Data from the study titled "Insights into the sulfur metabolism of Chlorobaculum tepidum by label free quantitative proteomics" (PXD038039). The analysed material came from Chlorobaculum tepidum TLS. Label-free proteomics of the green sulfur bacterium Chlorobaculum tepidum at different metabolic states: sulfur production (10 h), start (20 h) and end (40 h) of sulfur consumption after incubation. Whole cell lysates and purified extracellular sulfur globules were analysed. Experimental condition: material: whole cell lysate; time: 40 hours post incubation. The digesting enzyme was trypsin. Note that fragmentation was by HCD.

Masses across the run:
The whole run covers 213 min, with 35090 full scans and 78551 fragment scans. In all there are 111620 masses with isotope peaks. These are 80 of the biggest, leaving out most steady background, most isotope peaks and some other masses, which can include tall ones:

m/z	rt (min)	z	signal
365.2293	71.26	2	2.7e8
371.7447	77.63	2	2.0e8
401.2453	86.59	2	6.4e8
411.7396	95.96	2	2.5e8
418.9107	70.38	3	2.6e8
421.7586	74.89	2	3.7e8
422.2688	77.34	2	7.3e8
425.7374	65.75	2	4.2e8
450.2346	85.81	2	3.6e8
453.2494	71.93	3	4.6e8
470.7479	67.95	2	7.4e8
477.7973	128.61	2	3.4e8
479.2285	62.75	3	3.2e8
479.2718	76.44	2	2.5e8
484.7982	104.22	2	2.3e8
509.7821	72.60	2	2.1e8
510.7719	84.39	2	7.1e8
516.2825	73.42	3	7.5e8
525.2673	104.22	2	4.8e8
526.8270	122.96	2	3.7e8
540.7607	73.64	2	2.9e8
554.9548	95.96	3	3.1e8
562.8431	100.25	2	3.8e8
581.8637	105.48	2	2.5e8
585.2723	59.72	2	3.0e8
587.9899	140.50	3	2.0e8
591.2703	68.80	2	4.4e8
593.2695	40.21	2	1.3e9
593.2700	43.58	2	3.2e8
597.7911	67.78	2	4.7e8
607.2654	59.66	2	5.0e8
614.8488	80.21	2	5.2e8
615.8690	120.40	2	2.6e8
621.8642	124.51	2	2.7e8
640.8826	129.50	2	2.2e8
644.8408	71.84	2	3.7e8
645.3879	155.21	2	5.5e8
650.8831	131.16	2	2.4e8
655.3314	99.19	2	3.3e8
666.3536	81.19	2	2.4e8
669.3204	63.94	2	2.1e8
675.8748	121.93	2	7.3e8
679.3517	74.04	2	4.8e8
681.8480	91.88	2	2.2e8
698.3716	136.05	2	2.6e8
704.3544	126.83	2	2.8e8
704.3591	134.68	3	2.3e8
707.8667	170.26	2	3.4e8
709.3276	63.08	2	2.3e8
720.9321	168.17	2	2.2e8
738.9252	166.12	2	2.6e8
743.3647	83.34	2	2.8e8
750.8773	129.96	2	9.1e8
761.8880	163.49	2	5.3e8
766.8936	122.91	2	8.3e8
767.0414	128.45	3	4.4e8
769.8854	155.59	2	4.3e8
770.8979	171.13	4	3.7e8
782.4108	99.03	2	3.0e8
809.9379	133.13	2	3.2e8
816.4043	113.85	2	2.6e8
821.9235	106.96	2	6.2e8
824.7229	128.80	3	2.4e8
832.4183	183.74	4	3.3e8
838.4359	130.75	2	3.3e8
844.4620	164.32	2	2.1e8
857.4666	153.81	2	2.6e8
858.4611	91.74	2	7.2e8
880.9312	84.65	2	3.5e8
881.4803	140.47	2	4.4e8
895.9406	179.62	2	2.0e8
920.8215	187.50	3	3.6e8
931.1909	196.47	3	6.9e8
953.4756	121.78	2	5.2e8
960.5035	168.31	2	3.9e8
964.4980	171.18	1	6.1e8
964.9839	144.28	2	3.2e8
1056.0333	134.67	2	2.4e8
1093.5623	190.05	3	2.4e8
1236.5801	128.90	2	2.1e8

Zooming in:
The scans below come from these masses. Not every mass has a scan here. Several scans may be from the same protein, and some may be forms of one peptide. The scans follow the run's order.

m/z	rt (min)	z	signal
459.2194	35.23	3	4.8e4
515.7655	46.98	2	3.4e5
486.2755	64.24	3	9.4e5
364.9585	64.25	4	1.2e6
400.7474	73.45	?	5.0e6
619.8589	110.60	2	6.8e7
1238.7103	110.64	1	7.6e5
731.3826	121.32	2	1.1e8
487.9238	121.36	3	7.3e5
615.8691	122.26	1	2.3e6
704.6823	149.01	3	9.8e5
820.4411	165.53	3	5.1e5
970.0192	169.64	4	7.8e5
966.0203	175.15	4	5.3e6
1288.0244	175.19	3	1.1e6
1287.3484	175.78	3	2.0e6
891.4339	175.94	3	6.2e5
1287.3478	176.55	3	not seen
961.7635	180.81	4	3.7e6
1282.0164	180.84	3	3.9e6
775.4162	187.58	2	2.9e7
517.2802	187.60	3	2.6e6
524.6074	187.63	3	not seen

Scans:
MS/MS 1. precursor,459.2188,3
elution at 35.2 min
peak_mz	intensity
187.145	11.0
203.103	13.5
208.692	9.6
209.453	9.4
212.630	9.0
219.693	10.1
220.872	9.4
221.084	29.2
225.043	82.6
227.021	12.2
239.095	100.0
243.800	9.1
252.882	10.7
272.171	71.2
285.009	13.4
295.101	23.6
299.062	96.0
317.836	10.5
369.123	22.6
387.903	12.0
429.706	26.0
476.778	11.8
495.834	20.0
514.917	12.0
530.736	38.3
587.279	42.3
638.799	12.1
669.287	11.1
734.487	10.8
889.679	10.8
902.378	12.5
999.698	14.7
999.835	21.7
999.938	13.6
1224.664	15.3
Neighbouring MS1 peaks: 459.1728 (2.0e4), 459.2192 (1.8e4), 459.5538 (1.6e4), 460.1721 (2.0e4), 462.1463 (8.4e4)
Labelled peaks: 272.171 is y2 +PR | 587.279 is y5 +GEE | 429.706 is y7^2 +DR | 530.736 is y9^2 +SD | 203.103 is b2 +TT
Shortlist: {"TTISDDRGEEPR": "90%"}

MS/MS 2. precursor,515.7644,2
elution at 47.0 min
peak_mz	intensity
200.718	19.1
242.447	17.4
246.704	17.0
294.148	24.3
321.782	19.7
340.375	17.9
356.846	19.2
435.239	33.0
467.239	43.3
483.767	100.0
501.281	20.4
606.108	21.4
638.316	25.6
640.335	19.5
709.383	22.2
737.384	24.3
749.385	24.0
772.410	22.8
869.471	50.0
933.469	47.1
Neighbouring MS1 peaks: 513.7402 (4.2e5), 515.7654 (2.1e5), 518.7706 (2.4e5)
Labelled peaks: 294.148 is y2 +M[+15.9949]K | 749.385 is y6 | 933.469 is y8 +PS | 467.239 is y8^2 | 638.316 is b6 | 737.384 is b7 +V | 869.471 is y8-CH4SO | 435.239 is y8-CH4SO^2 | 709.383 is a7 | 483.767 is parent-CH4SO^2
Shortlist: {"PPSVQEVM[+15.9949]K": "98%"}

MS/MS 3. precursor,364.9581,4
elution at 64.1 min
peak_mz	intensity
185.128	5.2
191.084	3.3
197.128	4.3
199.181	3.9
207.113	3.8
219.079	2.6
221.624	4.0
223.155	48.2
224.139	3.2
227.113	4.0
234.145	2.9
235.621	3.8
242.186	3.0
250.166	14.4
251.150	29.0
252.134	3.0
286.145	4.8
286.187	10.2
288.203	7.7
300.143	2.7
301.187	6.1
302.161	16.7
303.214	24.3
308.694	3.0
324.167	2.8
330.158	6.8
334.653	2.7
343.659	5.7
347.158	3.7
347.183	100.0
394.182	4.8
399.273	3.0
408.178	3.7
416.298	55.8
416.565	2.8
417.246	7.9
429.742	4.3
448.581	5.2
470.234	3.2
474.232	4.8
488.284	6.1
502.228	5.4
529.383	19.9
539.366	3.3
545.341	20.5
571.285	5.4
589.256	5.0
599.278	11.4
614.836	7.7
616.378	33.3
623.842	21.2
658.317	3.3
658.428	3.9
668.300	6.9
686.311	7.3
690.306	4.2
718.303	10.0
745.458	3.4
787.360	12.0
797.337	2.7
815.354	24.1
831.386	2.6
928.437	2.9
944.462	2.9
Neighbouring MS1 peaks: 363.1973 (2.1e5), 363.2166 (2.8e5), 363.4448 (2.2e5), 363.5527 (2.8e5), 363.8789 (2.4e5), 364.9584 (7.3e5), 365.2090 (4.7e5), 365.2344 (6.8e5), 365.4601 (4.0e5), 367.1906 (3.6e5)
Labelled peaks: 303.214 is y2 +KR | 416.298 is y3 +I | 529.383 is y4 +I | 658.428 is y5 +E | 745.458 is y6 +S | 623.842 is y10^2 | 448.581 is y11^3 +P | 928.437 is b8 | 286.187 is y2-NH3 | 399.273 is y3-NH3 | 614.836 is y10-H2O^2 | 470.234 is internal-PSRE | 502.228 is internal-SREE | 599.278 is internal-PSREE | 686.311 is internal-PSREES
Shortlist: {"LPSREESEIIKR": "99%"}

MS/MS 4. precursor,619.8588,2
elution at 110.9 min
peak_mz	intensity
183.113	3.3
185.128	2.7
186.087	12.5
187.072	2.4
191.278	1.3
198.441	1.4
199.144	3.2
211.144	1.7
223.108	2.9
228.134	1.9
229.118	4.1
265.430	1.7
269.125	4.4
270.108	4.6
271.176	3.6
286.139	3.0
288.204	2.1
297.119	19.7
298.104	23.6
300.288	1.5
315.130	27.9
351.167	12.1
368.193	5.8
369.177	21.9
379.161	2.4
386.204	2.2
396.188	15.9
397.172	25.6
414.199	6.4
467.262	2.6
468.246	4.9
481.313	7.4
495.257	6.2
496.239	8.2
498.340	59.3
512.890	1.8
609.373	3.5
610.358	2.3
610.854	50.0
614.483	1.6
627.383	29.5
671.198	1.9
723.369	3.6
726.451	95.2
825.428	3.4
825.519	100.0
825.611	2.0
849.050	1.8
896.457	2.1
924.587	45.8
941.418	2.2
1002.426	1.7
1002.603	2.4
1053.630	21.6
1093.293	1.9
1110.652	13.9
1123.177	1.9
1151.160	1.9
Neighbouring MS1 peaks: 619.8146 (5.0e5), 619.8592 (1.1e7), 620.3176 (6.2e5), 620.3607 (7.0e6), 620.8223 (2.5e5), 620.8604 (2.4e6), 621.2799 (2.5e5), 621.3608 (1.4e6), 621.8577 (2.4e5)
Labelled peaks: 288.204 is y2 +IR | 498.340 is y4 +PL | 627.383 is y5 +E | 726.451 is y6 +V | 825.519 is y7 +V | 924.587 is y8 +V | 1053.630 is y9 +E | 1110.652 is y10 +G | 186.087 is b2 +QG | 315.130 is b3 +E | 414.199 is b4 +V | 271.176 is y2-NH3 | 481.313 is y4-NH3 | 609.373 is y5-H2O | 610.358 is y5-NH3 | 297.119 is b3-H2O | 298.104 is b3-NH3 | 396.188 is b4-H2O | 397.172 is b4-NH3 | 495.257 is b5-H2O | 496.239 is b5-NH3 | 723.369 is b7-H2O | 386.204 is a4 | 610.854 is parent-H2O^2 | 187.072 is internal-GE | 199.144 is internal-VV | 211.144 is internal-PL | 229.118 is internal-EV | 286.139 is internal-GEV
Shortlist: {"QGEVVVEPLIR": "99%"}

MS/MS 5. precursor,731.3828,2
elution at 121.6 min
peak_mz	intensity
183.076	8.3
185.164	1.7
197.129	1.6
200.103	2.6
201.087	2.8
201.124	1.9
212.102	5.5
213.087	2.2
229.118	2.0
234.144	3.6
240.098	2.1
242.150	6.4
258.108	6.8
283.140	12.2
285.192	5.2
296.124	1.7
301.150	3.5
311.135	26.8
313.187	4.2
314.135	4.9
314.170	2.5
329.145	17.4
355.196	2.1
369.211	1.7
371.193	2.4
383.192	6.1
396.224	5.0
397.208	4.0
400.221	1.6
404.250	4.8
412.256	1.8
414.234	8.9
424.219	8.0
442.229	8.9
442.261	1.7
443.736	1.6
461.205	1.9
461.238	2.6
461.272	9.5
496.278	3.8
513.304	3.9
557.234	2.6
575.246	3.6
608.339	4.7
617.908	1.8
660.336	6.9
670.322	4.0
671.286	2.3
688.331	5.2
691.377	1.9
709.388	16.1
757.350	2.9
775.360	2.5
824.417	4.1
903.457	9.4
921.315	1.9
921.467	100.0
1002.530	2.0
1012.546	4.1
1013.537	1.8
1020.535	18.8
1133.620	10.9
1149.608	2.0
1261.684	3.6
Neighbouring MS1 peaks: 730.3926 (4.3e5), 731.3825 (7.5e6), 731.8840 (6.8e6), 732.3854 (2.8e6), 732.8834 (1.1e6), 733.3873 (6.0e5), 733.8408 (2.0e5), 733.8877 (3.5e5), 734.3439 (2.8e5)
Labelled peaks: 234.144 is y2 +SK | 404.250 is y4 +GL | 461.272 is y5 +G | 608.339 is y6 +F | 709.388 is y7 +T | 355.196 is y7^2 | 824.417 is y8 +D | 921.467 is y9 +P | 461.238 is y9^2 | 1020.535 is y10 +V | 1133.620 is y11 +L | 1261.684 is y13 +GA | 201.087 is b2 +EA | 258.108 is b3 +G | 329.145 is b4 +A | 442.229 is b5 +L | 691.377 is y7-H2O | 903.457 is y9-H2O | 1002.530 is y10-H2O | 183.076 is b2-H2O | 240.098 is b3-H2O | 311.135 is b4-H2O | 424.219 is b5-H2O | 301.150 is a4 | 414.234 is a5 | 197.129 is internal-VP | 200.103 is internal-AGA | 201.124 is internal-LS | 213.087 is internal-PD | 242.150 is internal-GAL | 296.124 is internal-PDT-H2O | 313.187 is internal-AGAL | 314.135 is internal-PDT | 461.205 is internal-PDTF | 575.246 is internal-PDTFGG
Shortlist: {"EAGALVPDTFGGLSK": "99%"}

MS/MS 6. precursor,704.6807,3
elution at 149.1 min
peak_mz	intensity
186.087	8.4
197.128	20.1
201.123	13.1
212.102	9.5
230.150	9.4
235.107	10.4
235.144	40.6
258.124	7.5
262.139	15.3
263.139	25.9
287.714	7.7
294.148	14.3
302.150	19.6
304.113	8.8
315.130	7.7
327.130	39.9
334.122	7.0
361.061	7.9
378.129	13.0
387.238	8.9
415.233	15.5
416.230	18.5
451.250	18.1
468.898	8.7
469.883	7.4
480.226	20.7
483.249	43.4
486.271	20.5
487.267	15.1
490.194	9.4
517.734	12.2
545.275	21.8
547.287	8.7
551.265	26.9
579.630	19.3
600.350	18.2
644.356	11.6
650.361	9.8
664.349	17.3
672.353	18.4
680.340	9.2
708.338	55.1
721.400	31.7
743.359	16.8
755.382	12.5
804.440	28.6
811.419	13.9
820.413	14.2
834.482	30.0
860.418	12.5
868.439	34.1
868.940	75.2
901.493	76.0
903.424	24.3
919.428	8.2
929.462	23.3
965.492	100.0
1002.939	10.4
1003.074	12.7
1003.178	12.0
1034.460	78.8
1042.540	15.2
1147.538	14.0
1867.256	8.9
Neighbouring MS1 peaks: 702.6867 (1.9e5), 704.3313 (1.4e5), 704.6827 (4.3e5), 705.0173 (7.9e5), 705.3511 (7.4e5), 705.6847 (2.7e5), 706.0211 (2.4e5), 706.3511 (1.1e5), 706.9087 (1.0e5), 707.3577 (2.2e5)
Labelled peaks: 294.148 is y2 +M[+15.9949]K | 480.226 is y3 +W | 551.265 is y4 +A | 664.349 is y5 +L | 811.419 is y6 +F | 868.439 is y7 +G | 965.492 is y8 +P | 483.249 is y8^2 | 416.230 is b4 | 545.275 is b5 +E | 708.338 is b6 +Y | 919.428 is b8 +PN | 1034.460 is b9 +D | 517.734 is b9^2 | 1147.538 is b10 +I | 230.150 is y2-CH4SO | 487.267 is y4-CH4SO | 600.350 is y5-CH4SO | 804.440 is y7-CH4SO | 901.493 is y8-CH4SO | 451.250 is y8-CH4SO^2 | 680.340 is a6 | 302.150 is internal-PGF | 327.130 is internal-PND | 415.233 is internal-IPGF | 486.271 is internal-PGFLA | 490.194 is internal-YPND | 672.353 is internal-PGFLAW
Shortlist: {"MGVKEYPNDIPGFLAWM[+15.9949]K": "99%"}

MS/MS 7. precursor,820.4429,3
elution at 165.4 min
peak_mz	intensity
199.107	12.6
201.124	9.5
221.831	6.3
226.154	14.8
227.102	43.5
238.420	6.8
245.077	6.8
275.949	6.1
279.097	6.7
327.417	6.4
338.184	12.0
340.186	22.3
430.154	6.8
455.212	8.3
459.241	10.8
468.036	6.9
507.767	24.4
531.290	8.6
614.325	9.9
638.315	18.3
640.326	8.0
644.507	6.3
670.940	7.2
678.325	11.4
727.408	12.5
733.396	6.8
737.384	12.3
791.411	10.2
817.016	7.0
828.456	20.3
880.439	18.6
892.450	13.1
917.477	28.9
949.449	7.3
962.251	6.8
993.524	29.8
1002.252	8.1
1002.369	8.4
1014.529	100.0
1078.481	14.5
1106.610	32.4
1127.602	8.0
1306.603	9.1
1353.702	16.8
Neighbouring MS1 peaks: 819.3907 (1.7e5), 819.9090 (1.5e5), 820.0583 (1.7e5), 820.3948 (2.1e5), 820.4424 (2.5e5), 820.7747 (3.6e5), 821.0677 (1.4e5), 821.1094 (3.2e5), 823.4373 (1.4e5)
Labelled peaks: 733.396 is y6 | 917.477 is y8 +PS | 459.241 is y8^2 | 1014.529 is y9 +P | 507.767 is y9^2 | 1127.602 is y10 +L | 1353.702 is y12 +PE | 226.154 is b2 +PK | 880.439 is b8 | 993.524 is b9 +L | 1106.610 is b10 +L | 199.107 is internal-PE-CO | 227.102 is internal-PE | 245.077 is internal-DE | 340.186 is internal-PEI | 455.212 is internal-PEID | 638.315 is internal-PPSVQE | 640.326 is internal-PSVQEV
Shortlist: {"PKPEIDEALLPELPPSVQEVMK": "90%"}

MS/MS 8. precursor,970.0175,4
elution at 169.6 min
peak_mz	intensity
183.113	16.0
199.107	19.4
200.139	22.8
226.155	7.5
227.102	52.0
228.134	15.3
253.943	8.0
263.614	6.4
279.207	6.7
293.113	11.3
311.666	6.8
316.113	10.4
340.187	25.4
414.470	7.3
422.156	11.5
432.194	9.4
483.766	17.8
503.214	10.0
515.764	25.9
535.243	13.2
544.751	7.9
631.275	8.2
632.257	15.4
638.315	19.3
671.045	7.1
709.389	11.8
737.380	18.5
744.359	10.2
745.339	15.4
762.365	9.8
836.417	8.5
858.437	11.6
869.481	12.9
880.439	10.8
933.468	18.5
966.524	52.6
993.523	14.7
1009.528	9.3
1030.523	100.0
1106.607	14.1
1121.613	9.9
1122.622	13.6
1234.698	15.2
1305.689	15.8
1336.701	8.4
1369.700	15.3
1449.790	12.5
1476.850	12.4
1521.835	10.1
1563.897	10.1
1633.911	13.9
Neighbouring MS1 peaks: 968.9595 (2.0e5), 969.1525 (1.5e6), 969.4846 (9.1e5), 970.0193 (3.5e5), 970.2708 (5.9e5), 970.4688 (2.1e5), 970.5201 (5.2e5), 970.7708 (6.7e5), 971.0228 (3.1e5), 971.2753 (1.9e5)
Labelled peaks: 836.417 is y7 | 933.468 is y8 +P | 1030.523 is y9 +P | 515.764 is y9^2 | 1369.700 is y12 +PEL | 228.134 is b2 +QV | 762.365 is b6 | 966.524 is y9-CH4SO | 483.766 is y9-CH4SO^2 | 503.214 is b4-NH3 | 631.275 is b5-H2O | 632.257 is b5-NH3 | 744.359 is b6-H2O | 745.339 is b6-NH3 | 200.139 is a2 | 316.113 is internal-DEA | 340.187 is internal-PEI | 422.156 is internal-YEE | 638.315 is internal-PPSVQE
Shortlist: {"QVYEELLASGAIKPKPEIDEALLPELPPSVQEVM[+15.9949]K": "60%"}

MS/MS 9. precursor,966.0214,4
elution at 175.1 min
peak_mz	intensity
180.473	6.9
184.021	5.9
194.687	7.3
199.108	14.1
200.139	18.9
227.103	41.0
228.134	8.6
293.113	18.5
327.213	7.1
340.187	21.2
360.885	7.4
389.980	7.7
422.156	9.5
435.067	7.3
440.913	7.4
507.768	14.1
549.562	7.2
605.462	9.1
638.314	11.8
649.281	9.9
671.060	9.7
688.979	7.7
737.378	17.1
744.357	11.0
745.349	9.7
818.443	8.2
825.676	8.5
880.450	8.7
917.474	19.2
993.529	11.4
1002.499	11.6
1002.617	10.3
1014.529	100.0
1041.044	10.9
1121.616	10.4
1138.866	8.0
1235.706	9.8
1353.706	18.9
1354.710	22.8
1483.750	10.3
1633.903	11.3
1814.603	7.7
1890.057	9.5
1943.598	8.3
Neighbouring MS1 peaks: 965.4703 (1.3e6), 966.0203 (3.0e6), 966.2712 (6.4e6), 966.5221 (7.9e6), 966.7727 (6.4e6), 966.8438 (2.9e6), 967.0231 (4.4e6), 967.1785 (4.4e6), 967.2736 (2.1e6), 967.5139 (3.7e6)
Against scan 7, the neutral mass is about 1401.75 Da heavier. The peaks in common include that scan's y8, y9, y9^2 and y12.
Labelled peaks: 917.474 is y8 | 1014.529 is y9 +P | 507.768 is y9^2 | 1353.706 is y12 +PEL | 228.134 is b2 +QV | 649.281 is b5 +YEE | 744.357 is b6-H2O | 200.139 is a2 | 340.187 is internal-PEI | 422.156 is internal-YEE | 638.314 is internal-PPSVQE | 1354.710 is y12 13C
Shortlist: {"QVYEELLASGAIKPKPEIDEALLPELPPSVQEVMK": "60%"}

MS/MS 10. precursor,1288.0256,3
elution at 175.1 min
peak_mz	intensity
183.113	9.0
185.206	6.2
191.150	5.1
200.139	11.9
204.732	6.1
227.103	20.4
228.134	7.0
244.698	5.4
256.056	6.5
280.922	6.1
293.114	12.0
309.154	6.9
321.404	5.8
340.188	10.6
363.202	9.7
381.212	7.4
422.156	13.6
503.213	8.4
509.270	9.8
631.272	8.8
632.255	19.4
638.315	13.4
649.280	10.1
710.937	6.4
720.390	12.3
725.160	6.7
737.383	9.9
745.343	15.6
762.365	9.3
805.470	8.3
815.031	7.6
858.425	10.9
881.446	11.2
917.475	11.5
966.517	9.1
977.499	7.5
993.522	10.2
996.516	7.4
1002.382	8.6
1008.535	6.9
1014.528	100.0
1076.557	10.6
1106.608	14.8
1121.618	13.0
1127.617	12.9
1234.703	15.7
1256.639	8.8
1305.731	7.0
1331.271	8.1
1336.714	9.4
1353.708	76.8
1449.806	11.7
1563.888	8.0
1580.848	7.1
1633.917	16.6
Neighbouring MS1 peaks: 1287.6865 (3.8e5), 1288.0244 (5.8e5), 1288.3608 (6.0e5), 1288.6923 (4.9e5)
Labelled peaks: 917.475 is y8 | 1014.528 is y9 +P | 1127.617 is y10 +L | 1353.708 is y12 +PE | 228.134 is b2 +QV | 649.280 is b5 +YEE | 762.365 is b6 +L | 309.154 is y5-NH3^2 | 996.516 is y9-H2O | 503.213 is b4-NH3 | 631.272 is b5-H2O | 632.255 is b5-NH3 | 745.343 is b6-NH3 | 858.425 is b7-NH3 | 200.139 is a2 | 363.202 is a3 | 227.103 is internal-PE | 293.114 is internal-YE | 340.188 is internal-PEI | 381.212 is internal-PPSV | 422.156 is internal-YEE | 509.270 is internal-PPSVQ | 638.315 is internal-PPSVQE
Shortlist: {"QVYEELLASGAIKPKPEIDEALLPELPPSVQEVMK with an M+1 precursor": "60%"}

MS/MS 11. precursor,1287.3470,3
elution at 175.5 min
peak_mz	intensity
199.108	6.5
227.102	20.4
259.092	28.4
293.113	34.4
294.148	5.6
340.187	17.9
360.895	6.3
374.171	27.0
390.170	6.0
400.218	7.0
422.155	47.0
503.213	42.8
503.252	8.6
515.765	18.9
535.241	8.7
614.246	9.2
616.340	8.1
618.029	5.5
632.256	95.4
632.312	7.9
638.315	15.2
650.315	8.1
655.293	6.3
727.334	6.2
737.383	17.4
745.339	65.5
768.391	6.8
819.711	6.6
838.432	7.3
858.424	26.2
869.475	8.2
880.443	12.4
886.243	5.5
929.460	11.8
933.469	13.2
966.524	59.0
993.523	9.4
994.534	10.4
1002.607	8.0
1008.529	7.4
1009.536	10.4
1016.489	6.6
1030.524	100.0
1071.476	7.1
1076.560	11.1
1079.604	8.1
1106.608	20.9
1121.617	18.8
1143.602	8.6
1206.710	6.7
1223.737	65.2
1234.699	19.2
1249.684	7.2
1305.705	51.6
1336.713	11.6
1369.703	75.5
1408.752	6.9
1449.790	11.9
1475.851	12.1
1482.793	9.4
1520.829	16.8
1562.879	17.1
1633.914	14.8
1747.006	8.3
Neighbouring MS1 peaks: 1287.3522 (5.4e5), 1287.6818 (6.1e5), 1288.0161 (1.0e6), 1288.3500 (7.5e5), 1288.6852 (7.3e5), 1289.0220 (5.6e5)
Labelled peaks: 294.148 is y2 +M[+15.9949]K | 650.315 is y5 +QEV | 933.469 is y8 +PSV | 1030.524 is y9 +P | 515.765 is y9^2 | 1143.602 is y10 +L | 1369.703 is y12 +PE | 374.171 is b3 +[-17.0265]-QVY | 503.213 is b4 +E | 632.256 is b5 +E | 745.339 is b6 +L | 858.424 is b7 +L | 929.460 is b8 +A | 1016.489 is b9 +S | 1482.793 is b14 | 632.312 is y5-H2O | 869.475 is y8-CH4SO | 1079.604 is y10-CH4SO | 1305.705 is y12-CH4SO | 614.246 is b5-H2O | 727.334 is b6-H2O | 966.524 is b18-H2O^2 | 199.108 is internal-PE-CO | 227.102 is internal-PE | 259.092 is internal-EE | 293.113 is internal-YE | 340.187 is internal-PEI | 422.155 is internal-YEE | 535.241 is internal-YEEL | 638.315 is internal-PPSVQE | 655.293 is internal-PEIDEA
Shortlist: {"[-17.0265]-QVYEELLASGAIKPKPEIDEALLPELPPSVQEVM[+15.9949]K": "90%"}

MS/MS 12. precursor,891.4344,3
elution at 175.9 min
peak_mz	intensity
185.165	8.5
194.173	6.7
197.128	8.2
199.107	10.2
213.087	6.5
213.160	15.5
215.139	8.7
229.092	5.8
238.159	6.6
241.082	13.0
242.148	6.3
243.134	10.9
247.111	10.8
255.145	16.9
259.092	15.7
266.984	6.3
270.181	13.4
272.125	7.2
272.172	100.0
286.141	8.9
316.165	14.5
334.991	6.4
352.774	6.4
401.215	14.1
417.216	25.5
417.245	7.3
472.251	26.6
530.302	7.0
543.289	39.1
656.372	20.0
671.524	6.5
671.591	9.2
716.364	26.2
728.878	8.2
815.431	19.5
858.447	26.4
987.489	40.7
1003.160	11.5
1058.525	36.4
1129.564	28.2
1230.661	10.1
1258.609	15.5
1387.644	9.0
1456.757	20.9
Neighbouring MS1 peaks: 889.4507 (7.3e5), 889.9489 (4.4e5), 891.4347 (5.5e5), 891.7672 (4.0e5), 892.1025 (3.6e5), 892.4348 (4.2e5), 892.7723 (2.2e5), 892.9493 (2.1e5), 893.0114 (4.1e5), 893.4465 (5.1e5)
Labelled peaks: 272.172 is y2 +PR | 401.215 is y3 +E | 472.251 is y4 +A | 543.289 is y5 +A | 656.372 is y6 +L | 858.447 is y7 +W[+15.9949] | 987.489 is y8 +E | 1058.525 is y9 +A | 1129.564 is y10 +A | 1258.609 is y11 +E | 1387.644 is y12 +E | 270.181 is b3 +AVV | 417.216 is b4 +M[+15.9949] | 530.302 is b5 +I | 716.364 is b7 +GE | 815.431 is b8 +V | 255.145 is y2-NH3 | 215.139 is internal-LE-CO | 229.092 is internal-GGN | 241.082 is internal-EE-H2O | 243.134 is internal-LE | 247.111 is internal-VM[+15.9949] | 259.092 is internal-EE | 272.125 is internal-EAA | 286.141 is internal-GEV | 316.165 is internal-W[+15.9949]L
Shortlist: {"AVVM[+15.9949]IGEVGGNLEEEAAEW[+15.9949]LAAEPR": "90%"}

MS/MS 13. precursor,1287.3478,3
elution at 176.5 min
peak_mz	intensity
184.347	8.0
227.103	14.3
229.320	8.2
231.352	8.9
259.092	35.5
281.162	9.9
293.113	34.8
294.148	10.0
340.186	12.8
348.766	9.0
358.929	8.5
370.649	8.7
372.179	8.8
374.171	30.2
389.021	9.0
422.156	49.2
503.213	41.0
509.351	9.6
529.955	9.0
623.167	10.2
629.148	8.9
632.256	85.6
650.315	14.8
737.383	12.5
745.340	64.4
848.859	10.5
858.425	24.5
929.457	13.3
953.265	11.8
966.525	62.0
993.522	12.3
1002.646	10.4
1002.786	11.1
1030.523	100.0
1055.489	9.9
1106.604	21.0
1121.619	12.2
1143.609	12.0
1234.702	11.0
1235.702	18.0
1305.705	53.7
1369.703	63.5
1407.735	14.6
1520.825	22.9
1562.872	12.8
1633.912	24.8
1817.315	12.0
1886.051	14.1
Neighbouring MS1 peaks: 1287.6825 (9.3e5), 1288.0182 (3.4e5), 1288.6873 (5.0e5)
The same precursor as scan 11. Recurring here: scan 11's b6, b7, b8, y2, y5, y9, y10 and y12.
Labelled peaks: 294.148 is y2 +M[+15.9949]K | 650.315 is y5 +QEV | 1030.523 is y9 | 1143.609 is y10 +L | 1369.703 is y12 +PE | 374.171 is b3 +[-17.0265]-QVY | 503.213 is b4 +E | 632.256 is b5 +E | 745.340 is b6 +L | 858.425 is b7 +L | 929.457 is b8 +A | 1305.705 is y12-CH4SO | 966.525 is b18-H2O^2 | 227.103 is internal-PE | 259.092 is internal-EE | 293.113 is internal-YE | 340.186 is internal-PEI | 372.179 is internal-EEL | 422.156 is internal-YEE
Shortlist: {"[-17.0265]-QVYEELLASGAIKPKPEIDEALLPELPPSVQEVM[+15.9949]K": "90%"}

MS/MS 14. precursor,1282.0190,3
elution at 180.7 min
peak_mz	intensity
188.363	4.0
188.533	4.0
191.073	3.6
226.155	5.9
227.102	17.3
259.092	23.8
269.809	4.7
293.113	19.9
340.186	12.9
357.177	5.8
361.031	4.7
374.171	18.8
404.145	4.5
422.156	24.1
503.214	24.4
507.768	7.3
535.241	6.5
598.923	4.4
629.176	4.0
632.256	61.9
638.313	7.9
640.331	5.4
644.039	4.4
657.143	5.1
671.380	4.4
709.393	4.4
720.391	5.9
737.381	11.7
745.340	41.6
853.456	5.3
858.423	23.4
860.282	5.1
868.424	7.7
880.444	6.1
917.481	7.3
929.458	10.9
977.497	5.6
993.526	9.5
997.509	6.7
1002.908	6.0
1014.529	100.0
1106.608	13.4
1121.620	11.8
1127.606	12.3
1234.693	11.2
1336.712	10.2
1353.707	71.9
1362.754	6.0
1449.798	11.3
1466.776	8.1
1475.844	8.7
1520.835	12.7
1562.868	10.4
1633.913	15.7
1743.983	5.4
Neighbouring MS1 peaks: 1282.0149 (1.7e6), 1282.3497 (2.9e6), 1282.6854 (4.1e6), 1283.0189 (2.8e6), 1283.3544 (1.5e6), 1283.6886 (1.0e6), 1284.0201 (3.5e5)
Compared with scan 11, this peptide measures about 15.98 Da lighter. Shared peaks include scan 11's b3, b4, b5, b6, b7 and b8. Moved by the same mass, divided by the ion's charge: that scan's y8 to 917.481, y9 to 1014.529, y9^2 to 507.768, y10 to 1127.606, y12 to 1353.707.
Labelled peaks: 917.481 is y8 | 1014.529 is y9 +P | 507.768 is y9^2 | 1127.606 is y10 +L | 1353.707 is y12 +PE | 374.171 is b3 +[-17.0265]-QVY | 503.214 is b4 +E | 632.256 is b5 +E | 745.340 is b6 +L | 858.423 is b7 +L | 929.458 is b8 +A | 997.509 is y9-NH3 | 226.155 is internal-KP | 227.102 is internal-PE | 259.092 is internal-EE | 293.113 is internal-YE | 340.186 is internal-PEI | 357.177 is internal-VQE | 404.145 is internal-YEE-H2O | 422.156 is internal-YEE | 535.241 is internal-YEEL | 638.313 is internal-PPSVQE | 640.331 is internal-PSVQEV
Shortlist: {"[-17.0265]-QVYEELLASGAIKPKPEIDEALLPELPPSVQEVMK": "90%"}

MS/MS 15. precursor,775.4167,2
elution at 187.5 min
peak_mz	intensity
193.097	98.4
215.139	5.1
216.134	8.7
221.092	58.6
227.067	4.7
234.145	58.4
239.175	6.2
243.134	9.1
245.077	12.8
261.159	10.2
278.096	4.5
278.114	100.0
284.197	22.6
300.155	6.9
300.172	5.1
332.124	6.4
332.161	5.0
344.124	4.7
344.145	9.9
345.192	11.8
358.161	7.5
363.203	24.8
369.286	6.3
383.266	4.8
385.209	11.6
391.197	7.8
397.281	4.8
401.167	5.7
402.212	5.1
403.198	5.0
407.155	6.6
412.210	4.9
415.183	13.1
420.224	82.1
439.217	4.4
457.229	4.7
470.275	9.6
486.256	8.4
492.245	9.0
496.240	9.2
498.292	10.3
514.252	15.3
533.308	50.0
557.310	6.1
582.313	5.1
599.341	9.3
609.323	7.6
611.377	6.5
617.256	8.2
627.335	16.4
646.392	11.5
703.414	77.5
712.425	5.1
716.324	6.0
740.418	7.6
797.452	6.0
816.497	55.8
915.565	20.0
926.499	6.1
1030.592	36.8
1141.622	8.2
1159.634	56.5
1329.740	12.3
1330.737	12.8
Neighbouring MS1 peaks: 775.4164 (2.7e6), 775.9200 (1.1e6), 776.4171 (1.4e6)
Labelled peaks: 234.145 is y2 +SK | 420.224 is y3 +W | 533.308 is y4 +L | 646.392 is y5 +L | 703.414 is y6 +G | 816.497 is y7 +I | 915.565 is y8 +V | 1030.592 is y9 +D | 1159.634 is y10 +E | 1329.740 is y12 +GI | 221.092 is b2 +GY | 278.114 is b3 +G | 391.197 is b4 +I | 216.134 is y2-H2O | 402.212 is y3-H2O | 403.198 is y3-NH3 | 1141.622 is y10-H2O | 617.256 is b6-H2O | 716.324 is b7-H2O | 193.097 is a2 | 363.203 is a4 | 215.139 is internal-IE-CO | 227.067 is internal-ED-H2O | 243.134 is internal-IE | 245.077 is internal-ED | 284.197 is internal-IGL | 300.155 is internal-GIE | 300.172 is internal-LW | 344.145 is internal-EDV | 358.161 is internal-IED | 383.266 is internal-VIGL | 385.209 is internal-DVIG | 397.281 is internal-IGLL | 415.183 is internal-GIED | 457.229 is internal-IEDV | 470.275 is internal-GLLW | 1330.737 is y12 13C
Shortlist: {"GYGIEDVIGLLWSK": "99%"}

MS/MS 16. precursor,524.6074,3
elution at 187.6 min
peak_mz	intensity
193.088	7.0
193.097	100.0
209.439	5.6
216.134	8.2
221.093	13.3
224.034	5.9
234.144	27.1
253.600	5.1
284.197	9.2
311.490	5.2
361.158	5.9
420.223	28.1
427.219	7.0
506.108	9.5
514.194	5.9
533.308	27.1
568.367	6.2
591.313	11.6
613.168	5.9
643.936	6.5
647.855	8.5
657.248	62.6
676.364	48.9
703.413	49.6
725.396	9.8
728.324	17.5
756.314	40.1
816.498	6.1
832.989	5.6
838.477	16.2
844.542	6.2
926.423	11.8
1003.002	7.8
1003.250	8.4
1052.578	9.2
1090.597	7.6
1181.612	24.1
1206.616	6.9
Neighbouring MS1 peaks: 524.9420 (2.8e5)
Relative to scan 15, the neutral mass is about 21.98 Da heavier. Shared peaks include that scan's b2, y2, y3, y4, y6 and y7. Shifted by that mass: scan 15's y9 to 1052.578, y10 to 1181.612.
Labelled peaks: 234.144 is y2 +SK | 420.223 is y3 +W | 533.308 is y4 +L | 703.413 is y6 +GL | 816.498 is y7 +I | 1052.578 is y9 +D[+21.9819]V | 1181.612 is y10 +E | 591.313 is y10^2 | 647.855 is y11^2 +I | 676.364 is y12^2 +G | 221.093 is b2 +GY | 657.248 is b6 | 756.314 is b7 +V | 926.423 is b9 +IG | 216.134 is y2-H2O | 193.097 is a2 | 728.324 is a7 | 284.197 is internal-IGL
Shortlist: {"GYGIEDVIGLLWSK with a sodium ion in place of a proton (+21.982 Da); the site is not settled": "90%"}

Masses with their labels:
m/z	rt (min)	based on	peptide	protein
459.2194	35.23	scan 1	TTISDDRGEEPR	Citrate lyase, subunit2 (Q8KDG2)
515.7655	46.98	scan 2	PPSVQEVM[+15.9949]K	Citrate lyase, subunit2 (Q8KDG2)
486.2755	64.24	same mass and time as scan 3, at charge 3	LPSREESEIIKR	Citrate lyase, subunit2 (Q8KDG2)
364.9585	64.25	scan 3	LPSREESEIIKR	Citrate lyase, subunit2 (Q8KDG2)
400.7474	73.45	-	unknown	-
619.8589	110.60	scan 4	QGEVVVEPLIR	Citrate lyase, subunit2 (Q8KDG2)
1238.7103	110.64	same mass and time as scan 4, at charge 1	QGEVVVEPLIR	Citrate lyase, subunit2 (Q8KDG2)
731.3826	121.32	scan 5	EAGALVPDTFGGLSK	Citrate lyase, subunit2 (Q8KDG2)
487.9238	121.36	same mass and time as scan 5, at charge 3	EAGALVPDTFGGLSK	Citrate lyase, subunit2 (Q8KDG2)
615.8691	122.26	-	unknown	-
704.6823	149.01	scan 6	MGVKEYPNDIPGFLAWM[+15.9949]K	Citrate lyase, subunit2 (Q8KDG2)
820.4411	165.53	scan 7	PKPEIDEALLPELPPSVQEVMK	Citrate lyase, subunit2 (Q8KDG2)
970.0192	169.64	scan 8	QVYEELLASGAIKPKPEIDEALLPELPPSVQEVM[+15.9949]K (uncertain)	Citrate lyase, subunit2 (Q8KDG2), if the peptide is right
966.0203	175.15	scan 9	QVYEELLASGAIKPKPEIDEALLPELPPSVQEVMK (uncertain)	Citrate lyase, subunit2 (Q8KDG2), if the peptide is right
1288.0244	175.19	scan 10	QVYEELLASGAIKPKPEIDEALLPELPPSVQEVMK with an M+1 precursor (uncertain)	Citrate lyase, subunit2 (Q8KDG2), if the peptide is right
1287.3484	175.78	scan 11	[-17.0265]-QVYEELLASGAIKPKPEIDEALLPELPPSVQEVM[+15.9949]K	Citrate lyase, subunit2 (Q8KDG2)
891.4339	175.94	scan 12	AVVM[+15.9949]IGEVGGNLEEEAAEW[+15.9949]LAAEPR	Citrate lyase, subunit2 (Q8KDG2)
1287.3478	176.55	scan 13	[-17.0265]-QVYEELLASGAIKPKPEIDEALLPELPPSVQEVM[+15.9949]K	Citrate lyase, subunit2 (Q8KDG2)
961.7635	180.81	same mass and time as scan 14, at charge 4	[-17.0265]-QVYEELLASGAIKPKPEIDEALLPELPPSVQEVMK	Citrate lyase, subunit2 (Q8KDG2)
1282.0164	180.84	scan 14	[-17.0265]-QVYEELLASGAIKPKPEIDEALLPELPPSVQEVMK	Citrate lyase, subunit2 (Q8KDG2)
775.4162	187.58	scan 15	GYGIEDVIGLLWSK	Citrate lyase, subunit2 (Q8KDG2)
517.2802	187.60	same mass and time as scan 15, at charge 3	GYGIEDVIGLLWSK	Citrate lyase, subunit2 (Q8KDG2)
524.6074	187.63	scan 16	GYGIEDVIGLLWSK and a sodium ion in place of a proton (+21.982 Da), position not fixed by the fragments	Citrate lyase, subunit2 (Q8KDG2)

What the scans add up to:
- Scans 1, 2, 3, 4, 5, 6, 7, 11, 12, 13, 14, 15 and 16: 10 peptides of Citrate lyase, subunit2 (CT1088, Q8KDG2). These scans cover residues 225-249, 295-309, 313-370, 383-396, 398-409 and 465-482 of its 610 residues. Scans 8, 9 and 10 may belong here too.